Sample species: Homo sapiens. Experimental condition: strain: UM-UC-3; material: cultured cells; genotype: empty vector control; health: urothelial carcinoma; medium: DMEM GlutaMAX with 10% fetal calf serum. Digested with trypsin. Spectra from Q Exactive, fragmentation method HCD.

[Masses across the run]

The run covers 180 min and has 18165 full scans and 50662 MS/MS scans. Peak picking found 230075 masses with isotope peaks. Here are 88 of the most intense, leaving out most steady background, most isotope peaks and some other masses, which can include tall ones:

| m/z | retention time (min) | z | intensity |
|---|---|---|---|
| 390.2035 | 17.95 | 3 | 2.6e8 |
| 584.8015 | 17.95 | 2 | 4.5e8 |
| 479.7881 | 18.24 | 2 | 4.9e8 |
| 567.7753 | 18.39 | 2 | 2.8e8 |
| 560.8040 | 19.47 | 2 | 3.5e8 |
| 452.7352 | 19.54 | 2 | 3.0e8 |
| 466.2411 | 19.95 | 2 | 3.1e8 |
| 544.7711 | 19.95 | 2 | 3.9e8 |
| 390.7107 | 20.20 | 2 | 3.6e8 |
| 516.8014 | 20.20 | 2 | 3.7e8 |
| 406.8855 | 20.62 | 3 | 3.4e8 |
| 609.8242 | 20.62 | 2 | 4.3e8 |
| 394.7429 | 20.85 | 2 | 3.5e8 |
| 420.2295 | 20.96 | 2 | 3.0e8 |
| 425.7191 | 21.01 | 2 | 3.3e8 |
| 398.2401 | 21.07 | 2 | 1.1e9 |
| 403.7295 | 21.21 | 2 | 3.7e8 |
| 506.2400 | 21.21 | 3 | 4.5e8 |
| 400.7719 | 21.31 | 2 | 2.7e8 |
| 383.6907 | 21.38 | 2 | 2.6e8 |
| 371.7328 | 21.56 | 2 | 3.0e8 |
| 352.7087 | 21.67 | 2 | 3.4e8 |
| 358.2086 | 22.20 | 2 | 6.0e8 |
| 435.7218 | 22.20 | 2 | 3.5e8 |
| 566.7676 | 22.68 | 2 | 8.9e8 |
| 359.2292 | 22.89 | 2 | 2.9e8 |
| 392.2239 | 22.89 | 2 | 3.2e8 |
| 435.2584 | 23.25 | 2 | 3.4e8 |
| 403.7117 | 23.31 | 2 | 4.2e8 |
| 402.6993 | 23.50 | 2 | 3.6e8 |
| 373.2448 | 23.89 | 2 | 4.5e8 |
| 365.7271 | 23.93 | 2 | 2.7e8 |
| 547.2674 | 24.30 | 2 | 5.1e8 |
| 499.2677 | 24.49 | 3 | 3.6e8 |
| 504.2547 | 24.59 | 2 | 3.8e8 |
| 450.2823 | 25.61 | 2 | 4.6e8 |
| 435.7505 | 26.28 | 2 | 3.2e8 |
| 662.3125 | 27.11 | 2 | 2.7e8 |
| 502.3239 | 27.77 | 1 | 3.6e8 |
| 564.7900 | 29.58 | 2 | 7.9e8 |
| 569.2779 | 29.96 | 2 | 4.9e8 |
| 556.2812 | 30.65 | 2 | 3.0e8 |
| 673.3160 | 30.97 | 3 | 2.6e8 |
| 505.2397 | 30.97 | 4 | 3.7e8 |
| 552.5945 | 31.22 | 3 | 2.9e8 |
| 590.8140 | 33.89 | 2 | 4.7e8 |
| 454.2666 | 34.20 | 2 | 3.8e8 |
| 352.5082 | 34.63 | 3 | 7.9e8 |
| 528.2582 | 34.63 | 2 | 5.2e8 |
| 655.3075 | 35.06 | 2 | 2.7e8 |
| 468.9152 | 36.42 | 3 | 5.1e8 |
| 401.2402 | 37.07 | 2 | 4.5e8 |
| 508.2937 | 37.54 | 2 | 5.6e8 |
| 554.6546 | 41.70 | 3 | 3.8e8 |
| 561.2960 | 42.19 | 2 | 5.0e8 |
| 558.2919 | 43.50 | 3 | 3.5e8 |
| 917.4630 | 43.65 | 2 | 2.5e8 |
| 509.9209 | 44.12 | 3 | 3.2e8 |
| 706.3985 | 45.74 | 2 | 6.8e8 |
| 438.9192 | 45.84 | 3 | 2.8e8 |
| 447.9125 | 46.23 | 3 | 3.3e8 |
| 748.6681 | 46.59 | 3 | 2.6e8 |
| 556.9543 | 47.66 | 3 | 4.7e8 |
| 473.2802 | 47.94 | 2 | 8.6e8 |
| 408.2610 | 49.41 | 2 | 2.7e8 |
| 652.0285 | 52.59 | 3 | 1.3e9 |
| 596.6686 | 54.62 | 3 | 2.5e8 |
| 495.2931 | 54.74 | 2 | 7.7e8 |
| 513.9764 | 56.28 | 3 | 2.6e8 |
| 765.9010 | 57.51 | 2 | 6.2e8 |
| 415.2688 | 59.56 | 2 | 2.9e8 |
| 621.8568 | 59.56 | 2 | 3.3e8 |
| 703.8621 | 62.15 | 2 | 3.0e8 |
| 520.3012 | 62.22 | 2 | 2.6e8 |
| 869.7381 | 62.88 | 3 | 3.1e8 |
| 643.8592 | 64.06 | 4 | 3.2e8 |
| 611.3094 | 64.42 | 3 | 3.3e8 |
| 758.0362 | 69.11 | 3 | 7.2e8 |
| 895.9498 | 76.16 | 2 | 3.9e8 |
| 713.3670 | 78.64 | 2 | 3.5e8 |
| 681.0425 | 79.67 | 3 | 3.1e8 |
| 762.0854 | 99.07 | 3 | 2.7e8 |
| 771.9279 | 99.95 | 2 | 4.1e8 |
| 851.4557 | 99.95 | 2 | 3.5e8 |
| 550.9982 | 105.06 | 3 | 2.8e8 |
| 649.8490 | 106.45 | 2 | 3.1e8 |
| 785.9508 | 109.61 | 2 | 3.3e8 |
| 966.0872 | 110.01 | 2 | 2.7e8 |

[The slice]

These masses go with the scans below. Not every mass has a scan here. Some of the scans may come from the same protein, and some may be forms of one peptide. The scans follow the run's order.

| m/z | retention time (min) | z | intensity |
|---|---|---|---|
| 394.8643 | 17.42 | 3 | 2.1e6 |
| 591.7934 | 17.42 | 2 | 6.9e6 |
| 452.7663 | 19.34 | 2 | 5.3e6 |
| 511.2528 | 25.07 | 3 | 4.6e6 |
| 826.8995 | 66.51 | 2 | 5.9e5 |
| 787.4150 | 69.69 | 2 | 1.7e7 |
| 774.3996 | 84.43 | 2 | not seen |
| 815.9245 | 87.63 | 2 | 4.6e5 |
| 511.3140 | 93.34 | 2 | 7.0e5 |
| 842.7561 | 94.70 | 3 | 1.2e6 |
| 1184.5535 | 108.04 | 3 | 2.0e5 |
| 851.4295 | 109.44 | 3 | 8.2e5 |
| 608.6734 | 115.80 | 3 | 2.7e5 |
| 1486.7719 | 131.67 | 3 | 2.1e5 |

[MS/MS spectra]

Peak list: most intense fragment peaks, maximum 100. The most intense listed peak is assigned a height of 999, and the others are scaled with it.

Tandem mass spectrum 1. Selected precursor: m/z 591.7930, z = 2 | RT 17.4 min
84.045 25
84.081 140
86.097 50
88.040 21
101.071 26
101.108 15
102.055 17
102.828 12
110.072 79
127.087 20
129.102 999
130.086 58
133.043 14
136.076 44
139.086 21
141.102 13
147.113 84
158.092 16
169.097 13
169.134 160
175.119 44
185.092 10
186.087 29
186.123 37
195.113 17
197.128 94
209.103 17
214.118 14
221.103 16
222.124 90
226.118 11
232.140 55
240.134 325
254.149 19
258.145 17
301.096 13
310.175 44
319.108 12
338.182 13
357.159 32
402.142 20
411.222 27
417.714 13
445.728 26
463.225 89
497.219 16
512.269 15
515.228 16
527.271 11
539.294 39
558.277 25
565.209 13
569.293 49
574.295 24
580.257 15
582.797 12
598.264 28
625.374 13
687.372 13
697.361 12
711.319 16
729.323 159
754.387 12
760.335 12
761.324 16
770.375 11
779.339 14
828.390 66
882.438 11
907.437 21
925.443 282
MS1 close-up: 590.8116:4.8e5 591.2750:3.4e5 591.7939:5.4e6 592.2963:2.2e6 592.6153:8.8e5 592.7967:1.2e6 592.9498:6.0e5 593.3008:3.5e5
Identified fragments:
147.113  y1 +K
310.175  y2 +Y
411.222  y3 +T
512.269  y4 +T
569.293  y5 +G
729.323  y6 +C[Carbamidomethyl]
828.390  y7 +V
925.443  y8 +P
463.225  y8^2+
527.271  y9^2+ +K
258.145  b2 +EK
129.102  y1-18
130.086  y1-17
711.319  y6-18
907.437  y8-18
240.134  b2-18
102.055  a1
301.096  internal C[Carbamidomethyl]GT-18
319.108  internal C[Carbamidomethyl]GT
357.159  internal PVC[Carbamidomethyl]
515.228  internal PVC[Carbamidomethyl]GT
84.045  imm. E-18
84.081  imm. K-17
101.108  imm. K
133.043  imm. C(cam)
136.076  imm. Y
Peptide call: EKPVC[Carbamidomethyl]GTTYK 0.99
From: Caprin-1 (CAPRIN1, Q14444)

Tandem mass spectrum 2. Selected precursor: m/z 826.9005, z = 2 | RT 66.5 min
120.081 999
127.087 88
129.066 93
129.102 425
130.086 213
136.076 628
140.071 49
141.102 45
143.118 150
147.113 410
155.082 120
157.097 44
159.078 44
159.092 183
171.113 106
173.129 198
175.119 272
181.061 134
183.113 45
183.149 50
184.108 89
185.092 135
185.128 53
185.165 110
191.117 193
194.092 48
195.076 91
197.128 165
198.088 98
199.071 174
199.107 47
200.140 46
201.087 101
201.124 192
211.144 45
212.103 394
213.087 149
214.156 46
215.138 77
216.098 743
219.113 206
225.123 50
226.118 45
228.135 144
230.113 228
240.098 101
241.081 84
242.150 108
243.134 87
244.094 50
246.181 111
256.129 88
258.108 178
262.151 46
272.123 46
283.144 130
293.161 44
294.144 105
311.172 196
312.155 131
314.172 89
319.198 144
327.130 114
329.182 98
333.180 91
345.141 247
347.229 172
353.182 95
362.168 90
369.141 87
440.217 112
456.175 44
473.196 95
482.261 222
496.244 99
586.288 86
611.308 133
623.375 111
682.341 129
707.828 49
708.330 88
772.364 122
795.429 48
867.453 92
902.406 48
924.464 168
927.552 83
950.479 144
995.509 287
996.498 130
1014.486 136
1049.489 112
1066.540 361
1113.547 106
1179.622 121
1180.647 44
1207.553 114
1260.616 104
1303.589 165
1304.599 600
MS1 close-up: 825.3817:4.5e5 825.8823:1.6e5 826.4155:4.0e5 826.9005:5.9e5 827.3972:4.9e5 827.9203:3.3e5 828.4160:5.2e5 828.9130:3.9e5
Identified fragments:
147.113  y1 +K
246.181  y2 +V
347.229  y3 +T
623.375  y5 +YL
867.453  y7 +ED
1014.486  y8 +M[Oxidation]
230.113  b2 +QT
329.182  b3 +V
129.102  y1-18
130.086  y1-17
950.479  y8-64
1113.547  y9-64
1260.616  y10-64
212.103  b2-18
213.087  b2-17
311.172  b3-18
312.155  b3-17
120.081  imm. F
136.076  imm. Y
Peptide call: QTVFYM[Oxidation]EDYLTVK 0.99
From: Protein arginine N-methyltransferase 1 (PRMT1, Q99873)

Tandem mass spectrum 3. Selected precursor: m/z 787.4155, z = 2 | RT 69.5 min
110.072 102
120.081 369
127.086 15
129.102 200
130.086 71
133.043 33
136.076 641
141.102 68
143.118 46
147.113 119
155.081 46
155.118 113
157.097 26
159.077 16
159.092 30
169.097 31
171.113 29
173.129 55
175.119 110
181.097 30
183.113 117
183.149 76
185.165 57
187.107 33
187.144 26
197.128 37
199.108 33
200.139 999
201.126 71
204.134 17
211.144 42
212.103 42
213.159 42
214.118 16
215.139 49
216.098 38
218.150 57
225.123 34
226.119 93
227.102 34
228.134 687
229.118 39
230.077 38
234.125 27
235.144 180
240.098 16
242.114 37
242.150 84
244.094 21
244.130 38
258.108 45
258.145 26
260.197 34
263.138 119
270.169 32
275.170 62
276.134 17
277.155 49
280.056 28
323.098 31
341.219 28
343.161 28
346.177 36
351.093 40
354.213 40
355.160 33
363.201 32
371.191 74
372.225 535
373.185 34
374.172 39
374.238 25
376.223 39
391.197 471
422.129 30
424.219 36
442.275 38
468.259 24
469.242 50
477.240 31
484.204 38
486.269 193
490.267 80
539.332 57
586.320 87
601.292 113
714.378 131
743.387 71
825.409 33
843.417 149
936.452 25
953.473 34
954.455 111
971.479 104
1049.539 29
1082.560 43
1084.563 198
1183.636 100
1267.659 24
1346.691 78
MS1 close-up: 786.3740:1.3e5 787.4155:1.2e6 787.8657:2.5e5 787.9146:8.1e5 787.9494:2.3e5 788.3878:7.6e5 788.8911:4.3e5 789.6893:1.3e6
Identified fragments:
147.113  y1 +K
218.150  y2 +A
275.170  y3 +G
372.225  y4 +P
486.269  y5 +N
601.292  y6 +D
714.378  y7 +L
843.417  y8 +E
971.479  y9 +Q
1084.563  y10 +L
1183.636  y11 +V
1346.691  y12 +Y
228.134  b2 +NI
391.197  b3 +Y
490.267  b4 +V
129.102  y1-18
130.086  y1-17
201.126  y2-17
258.145  y3-17
354.213  y4-18
469.242  y5-17
825.409  y8-18
953.473  y9-18
954.455  y9-17
477.240  y9-18^2+
373.185  b3-18
374.172  b3-17
586.320  b5-17
200.139  a2
363.201  a3
127.086  internal PG-28
155.081  internal PG
185.165  internal VL-28
212.103  internal NP
213.159  internal VL
226.119  internal PGA
229.118  internal LD
230.077  internal DN
235.144  internal YV-28
240.098  internal QE-18
242.150  internal LQ
258.108  internal QE
263.138  internal YV
277.155  internal IY
341.219  internal VLQ
343.161  internal LDN
371.191  internal LQE
376.223  internal IYV
136.076  imm. Y
Peptide call: NIYVLQELDNPGAK 0.99
From: X-ray repair cross-complementing protein 6 (XRCC6, P12956)

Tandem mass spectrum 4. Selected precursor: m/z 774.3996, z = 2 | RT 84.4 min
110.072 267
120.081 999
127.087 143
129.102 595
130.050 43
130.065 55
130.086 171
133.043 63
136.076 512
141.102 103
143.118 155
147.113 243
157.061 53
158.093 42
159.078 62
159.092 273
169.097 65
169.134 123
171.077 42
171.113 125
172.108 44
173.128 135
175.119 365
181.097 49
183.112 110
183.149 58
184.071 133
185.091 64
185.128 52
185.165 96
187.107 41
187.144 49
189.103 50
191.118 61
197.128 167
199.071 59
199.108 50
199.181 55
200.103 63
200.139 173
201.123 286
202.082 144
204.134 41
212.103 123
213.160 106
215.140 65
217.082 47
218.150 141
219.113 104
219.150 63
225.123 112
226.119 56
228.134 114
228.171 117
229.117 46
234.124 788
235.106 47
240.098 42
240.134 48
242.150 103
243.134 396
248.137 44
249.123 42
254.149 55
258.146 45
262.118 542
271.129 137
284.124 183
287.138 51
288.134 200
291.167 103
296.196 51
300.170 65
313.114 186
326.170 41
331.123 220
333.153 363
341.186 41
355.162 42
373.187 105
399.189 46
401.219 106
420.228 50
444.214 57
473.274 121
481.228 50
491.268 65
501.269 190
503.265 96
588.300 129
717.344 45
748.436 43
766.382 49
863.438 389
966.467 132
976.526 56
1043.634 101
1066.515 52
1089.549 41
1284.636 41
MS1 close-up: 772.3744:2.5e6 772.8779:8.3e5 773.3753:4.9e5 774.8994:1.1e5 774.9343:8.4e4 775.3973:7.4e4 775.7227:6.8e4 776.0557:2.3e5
Identified fragments:
147.113  y1 +K
420.228  y3 +C[Carbamidomethyl]L
491.268  y4 +A
766.382  y6 +FQ
863.438  y7 +P
976.526  y8 +L
202.082  b2 +[Carbamidomethyl]-GS
331.123  b3 +E
444.214  b4 +L
129.102  y1-18
130.086  y1-17
184.071  b2-18
313.114  b3-18
373.187  internal PFQ
120.081  imm. F
133.043  imm. C(cam)
Peptide call: [Carbamidomethyl]-GSELQLPFQAC[Carbamidomethyl]LK 0.75
From: Pre-mRNA-processing-splicing factor 8 (PRPF8, Q6P2Q9), if the peptide is right

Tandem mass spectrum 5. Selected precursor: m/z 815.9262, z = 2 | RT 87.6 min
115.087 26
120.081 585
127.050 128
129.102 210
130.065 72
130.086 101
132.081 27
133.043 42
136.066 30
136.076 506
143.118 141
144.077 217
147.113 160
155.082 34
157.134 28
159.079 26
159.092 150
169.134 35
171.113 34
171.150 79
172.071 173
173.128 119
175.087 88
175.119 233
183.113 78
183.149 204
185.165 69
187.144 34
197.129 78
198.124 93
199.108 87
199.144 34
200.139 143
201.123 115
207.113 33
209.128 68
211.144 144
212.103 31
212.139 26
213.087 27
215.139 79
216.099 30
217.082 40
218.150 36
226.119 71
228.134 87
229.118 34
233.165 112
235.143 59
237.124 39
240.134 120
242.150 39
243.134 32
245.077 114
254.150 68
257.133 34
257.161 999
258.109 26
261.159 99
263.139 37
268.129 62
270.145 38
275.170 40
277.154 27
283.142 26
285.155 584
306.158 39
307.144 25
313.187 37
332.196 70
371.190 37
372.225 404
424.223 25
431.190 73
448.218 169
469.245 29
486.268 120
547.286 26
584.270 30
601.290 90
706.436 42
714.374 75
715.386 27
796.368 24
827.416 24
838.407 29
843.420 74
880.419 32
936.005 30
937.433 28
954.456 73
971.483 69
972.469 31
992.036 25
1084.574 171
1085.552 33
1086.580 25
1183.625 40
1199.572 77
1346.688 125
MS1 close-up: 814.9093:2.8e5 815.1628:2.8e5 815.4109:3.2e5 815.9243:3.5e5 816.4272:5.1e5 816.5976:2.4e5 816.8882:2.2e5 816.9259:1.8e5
Relative to scan 3, the neutral mass is about 57.02 Da heavier. The peaks in common include scan 3's y5, y6, y7, y8, y9, y10, y11 and y12. Shifted by that mass: that scan's b2 to 285.155, b3 to 448.218, b4 to 547.286.
Identified fragments:
147.113  y1 +K
218.150  y2 +A
275.170  y3 +G
372.225  y4 +P
486.268  y5 +N
601.290  y6 +D
714.374  y7 +L
843.420  y8 +E
971.483  y9 +Q
1084.574  y10 +L
1183.625  y11 +V
1346.688  y12 +Y
172.071  b1 +[Carbamidomethyl]-N
285.155  b2 +I
448.218  b3 +Y
547.286  b4 +V
129.102  y1-18
130.086  y1-17
200.139  y2-18
201.123  y2-17
469.245  y5-17
584.270  y6-17
954.456  y9-17
268.129  b2-17
431.190  b3-17
144.077  a1
257.161  a2
155.082  internal PG
212.103  internal NP
215.139  internal EL-28
226.119  internal PGA
229.118  internal LD
235.143  internal YV-28
242.150  internal LQ
243.134  internal EL
258.109  internal QE
263.139  internal YV
277.154  internal IY
371.190  internal LQE
136.076  imm. Y
Peptide call: [Carbamidomethyl]-NIYVLQELDNPGAK 0.85
From: X-ray repair cross-complementing protein 6 (XRCC6, P12956)

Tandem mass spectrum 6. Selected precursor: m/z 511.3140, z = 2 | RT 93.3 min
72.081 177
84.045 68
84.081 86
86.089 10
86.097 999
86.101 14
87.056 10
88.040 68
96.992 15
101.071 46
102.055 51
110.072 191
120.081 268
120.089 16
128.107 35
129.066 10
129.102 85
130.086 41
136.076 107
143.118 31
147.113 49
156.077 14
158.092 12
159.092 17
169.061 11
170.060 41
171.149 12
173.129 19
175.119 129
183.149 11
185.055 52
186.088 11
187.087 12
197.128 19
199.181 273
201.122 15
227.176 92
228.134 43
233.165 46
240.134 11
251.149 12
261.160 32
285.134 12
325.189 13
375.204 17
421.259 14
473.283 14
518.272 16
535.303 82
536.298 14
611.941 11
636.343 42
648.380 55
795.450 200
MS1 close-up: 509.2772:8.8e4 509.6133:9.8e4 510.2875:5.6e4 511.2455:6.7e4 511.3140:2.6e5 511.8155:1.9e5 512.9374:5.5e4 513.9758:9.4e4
Identified fragments:
175.119  y1 +R
421.259  y3 +FV
535.303  y4 +N
648.380  y5 +L
795.450  y6 +F
227.176  b2 +LI
158.092  y1-17
518.272  y4-17
199.181  a2
228.134  internal LN
233.165  internal IF-28
261.160  internal IF
375.204  internal FLN
72.081  imm. V
86.097  imm. L/I
87.056  imm. N
120.081  imm. F
Peptide call: LIFLNFVR 0.99
From: Lysophosphatidylserine lipase ABHD12 (ABHD12, Q8N2K0)

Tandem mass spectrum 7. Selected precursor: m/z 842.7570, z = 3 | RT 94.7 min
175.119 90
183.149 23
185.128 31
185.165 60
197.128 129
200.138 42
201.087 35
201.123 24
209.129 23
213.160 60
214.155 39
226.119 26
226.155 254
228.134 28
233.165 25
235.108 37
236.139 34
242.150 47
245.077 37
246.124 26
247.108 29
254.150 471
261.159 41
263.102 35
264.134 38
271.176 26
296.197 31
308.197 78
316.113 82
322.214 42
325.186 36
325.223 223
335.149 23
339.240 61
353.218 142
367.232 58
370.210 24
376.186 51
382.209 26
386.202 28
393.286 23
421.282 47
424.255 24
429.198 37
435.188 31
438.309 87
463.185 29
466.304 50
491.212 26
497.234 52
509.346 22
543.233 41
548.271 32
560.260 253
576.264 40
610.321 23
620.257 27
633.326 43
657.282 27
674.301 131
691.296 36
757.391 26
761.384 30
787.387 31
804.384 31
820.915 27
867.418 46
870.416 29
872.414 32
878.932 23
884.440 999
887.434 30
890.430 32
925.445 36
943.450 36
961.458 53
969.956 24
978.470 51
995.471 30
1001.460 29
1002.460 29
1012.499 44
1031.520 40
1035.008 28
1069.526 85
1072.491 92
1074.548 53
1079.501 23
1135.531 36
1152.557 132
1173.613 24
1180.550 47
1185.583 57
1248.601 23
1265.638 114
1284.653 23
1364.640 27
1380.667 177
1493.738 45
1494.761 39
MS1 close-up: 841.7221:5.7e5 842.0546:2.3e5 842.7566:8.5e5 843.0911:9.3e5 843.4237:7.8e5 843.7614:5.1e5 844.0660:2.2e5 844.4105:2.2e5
Identified fragments: no ion series assigned
Peptide call: none found

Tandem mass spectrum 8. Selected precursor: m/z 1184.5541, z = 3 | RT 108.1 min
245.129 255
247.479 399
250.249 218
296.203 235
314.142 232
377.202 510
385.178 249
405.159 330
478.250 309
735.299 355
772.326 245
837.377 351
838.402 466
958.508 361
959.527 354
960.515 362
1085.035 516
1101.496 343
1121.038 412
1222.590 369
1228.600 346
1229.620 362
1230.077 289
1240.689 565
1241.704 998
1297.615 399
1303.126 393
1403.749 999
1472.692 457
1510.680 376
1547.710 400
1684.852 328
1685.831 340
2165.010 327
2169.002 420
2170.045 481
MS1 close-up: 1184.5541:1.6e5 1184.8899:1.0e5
Identified fragments:
377.202  y3 +TEK
478.250  y4 +T
838.402  y7 +C[Carbamidomethyl]SL
1228.600  y10 +KYV
1472.692  y12 +ED
1684.852  y14 +IV
1085.035  y18^2+
405.159  internal PFC[Carbamidomethyl]
735.299  internal PFC[Carbamidomethyl]C[Carbamidomethyl]AV
Peptide call: VNPFC[Carbamidomethyl]C[Carbamidomethyl]AVFSEAPNSWIVEDKYVC[Carbamidomethyl]SLTTEK isolated at M+1 0.55
From: Schlafen family member 11 (SLFN11, Q7Z7L1), if the peptide is right

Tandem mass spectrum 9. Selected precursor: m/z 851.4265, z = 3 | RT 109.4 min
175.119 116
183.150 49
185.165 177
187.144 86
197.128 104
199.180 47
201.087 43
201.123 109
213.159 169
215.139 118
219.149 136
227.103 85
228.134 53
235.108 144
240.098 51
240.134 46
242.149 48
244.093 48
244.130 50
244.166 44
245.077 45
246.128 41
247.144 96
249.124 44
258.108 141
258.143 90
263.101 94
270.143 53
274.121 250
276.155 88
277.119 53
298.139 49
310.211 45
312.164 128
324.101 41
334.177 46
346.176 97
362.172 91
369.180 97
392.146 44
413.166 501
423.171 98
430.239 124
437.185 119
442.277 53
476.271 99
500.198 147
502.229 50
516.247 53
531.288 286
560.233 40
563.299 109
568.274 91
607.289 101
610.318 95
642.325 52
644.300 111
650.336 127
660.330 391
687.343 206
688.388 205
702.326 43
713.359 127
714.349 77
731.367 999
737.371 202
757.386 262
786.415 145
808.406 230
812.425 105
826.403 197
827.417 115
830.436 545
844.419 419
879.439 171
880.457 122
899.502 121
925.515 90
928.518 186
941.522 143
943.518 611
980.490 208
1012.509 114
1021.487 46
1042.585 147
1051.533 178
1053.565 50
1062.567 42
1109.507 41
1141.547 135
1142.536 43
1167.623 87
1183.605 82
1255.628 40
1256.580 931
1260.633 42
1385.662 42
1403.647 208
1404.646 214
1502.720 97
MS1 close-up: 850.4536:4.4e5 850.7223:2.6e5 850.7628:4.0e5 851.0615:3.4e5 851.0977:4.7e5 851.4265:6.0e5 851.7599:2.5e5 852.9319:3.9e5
Identified fragments: no ion series assigned
Peptide call: no reliable match

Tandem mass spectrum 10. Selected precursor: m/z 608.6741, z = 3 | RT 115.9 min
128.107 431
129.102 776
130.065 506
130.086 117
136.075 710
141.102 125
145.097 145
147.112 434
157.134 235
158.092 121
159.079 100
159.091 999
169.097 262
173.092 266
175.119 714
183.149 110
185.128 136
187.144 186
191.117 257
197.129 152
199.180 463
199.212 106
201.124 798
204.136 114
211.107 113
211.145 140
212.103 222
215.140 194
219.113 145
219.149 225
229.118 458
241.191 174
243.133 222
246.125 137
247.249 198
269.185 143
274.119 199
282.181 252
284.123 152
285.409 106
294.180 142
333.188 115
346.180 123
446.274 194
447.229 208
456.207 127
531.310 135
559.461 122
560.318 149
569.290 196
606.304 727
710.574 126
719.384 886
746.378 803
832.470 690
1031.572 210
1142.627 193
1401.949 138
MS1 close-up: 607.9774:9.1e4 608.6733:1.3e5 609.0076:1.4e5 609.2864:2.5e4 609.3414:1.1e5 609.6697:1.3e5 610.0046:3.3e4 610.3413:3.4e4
Identified fragments:
175.119  y1 +R
333.188  y3 +AS
446.274  y4 +L
606.304  y5 +C[Carbamidomethyl]
719.384  y6 +I
832.470  y7 +L
1142.627  y10 +PNV
173.092  b2 +TA
456.207  b5 +DPA
569.290  b6 +I
158.092  y1-17
145.097  a2
282.181  internal PAI
284.123  internal ADP
Peptide call: TADPAILPNVLIC[Carbamidomethyl]LASR 0.99
From: Schlafen family member 11 (SLFN11, Q7Z7L1)

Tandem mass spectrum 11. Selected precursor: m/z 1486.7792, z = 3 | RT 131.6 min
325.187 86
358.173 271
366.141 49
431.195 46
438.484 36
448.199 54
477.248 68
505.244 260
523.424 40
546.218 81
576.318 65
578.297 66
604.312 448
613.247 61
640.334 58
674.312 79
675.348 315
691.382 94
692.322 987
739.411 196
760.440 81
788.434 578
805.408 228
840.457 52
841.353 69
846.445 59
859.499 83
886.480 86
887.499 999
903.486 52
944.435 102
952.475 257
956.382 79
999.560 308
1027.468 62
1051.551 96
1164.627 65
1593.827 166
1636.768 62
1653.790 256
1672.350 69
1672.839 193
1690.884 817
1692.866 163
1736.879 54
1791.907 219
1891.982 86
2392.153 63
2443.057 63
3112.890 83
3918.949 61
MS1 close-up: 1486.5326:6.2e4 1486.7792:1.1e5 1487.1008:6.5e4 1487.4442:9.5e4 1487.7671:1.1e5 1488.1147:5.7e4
Identified fragments:
448.199  y4
692.322  y6 +PF
805.408  y7 +L
952.475  y8 +F
1051.551  y9 +V
1164.627  y10 +L
1593.827  y14
1690.884  y15 +P
1791.907  y16 +T
1672.350  y29^2+
325.187  b3 +NIP
674.312  y6-18
358.173  internal PPY
431.195  internal PFAD
505.244  internal PPYF
546.218  internal PFADD
578.297  internal PYFVA
604.312  internal PPYFV
613.247  internal PQEEE
675.348  internal PPYFVA
691.382  internal PYFVAL
1672.839  y29^2+ isotope
Peptide call: NIPPYFVALVPQEEELDDQKIQVTPPGFQLVFLPFADDK isolated at M+1 0.75; or NIPPYFVALVPQ[Deamidated]EEELDDQKIQVTPPGFQLVFLPFADDK 0.05; or NIPPYFVALVPQEEELDDQ[Deamidated]KIQVTPPGFQLVFLPFADDK 0.05
Either deamidation, or the instrument picked a heavier isotope.
From: X-ray repair cross-complementing protein 6 (XRCC6, P12956)

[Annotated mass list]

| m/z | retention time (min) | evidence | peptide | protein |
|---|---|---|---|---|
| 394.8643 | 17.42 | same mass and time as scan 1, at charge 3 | EKPVC[Carbamidomethyl]GTTYK | CAPRIN1 |
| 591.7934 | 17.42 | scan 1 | EKPVC[Carbamidomethyl]GTTYK | CAPRIN1 |
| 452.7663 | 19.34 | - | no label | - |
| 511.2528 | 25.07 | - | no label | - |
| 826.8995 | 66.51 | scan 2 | QTVFYM[Oxidation]EDYLTVK | PRMT1 |
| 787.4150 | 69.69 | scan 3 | NIYVLQELDNPGAK | XRCC6 |
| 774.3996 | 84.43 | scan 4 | [Carbamidomethyl]-GSELQLPFQAC[Carbamidomethyl]LK (uncertain) | PRPF8, if the peptide is right |
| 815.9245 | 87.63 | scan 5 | [Carbamidomethyl]-NIYVLQELDNPGAK | XRCC6 |
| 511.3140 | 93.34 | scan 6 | LIFLNFVR | ABHD12 |
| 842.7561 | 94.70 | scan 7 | no label | - |
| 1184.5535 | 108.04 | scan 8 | VNPFC[Carbamidomethyl]C[Carbamidomethyl]AVFSEAPNSWIVEDKYVC[Carbamidomethyl]SLTTEK isolated at M+1 (uncertain) | SLFN11, if the peptide is right |
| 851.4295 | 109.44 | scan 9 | no label | - |
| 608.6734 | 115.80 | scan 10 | TADPAILPNVLIC[Carbamidomethyl]LASR | SLFN11 |
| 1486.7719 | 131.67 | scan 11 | NIPPYFVALVPQEEELDDQKIQVTPPGFQLVFLPFADDK isolated at M+1 (uncertain) | XRCC6 |

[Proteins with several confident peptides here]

- Scans 3, 5 and 11: 2 peptides of X-ray repair cross-complementing protein 6 (XRCC6, P12956). These scans cover residues 101-114 and 405-443 of its 609 residues.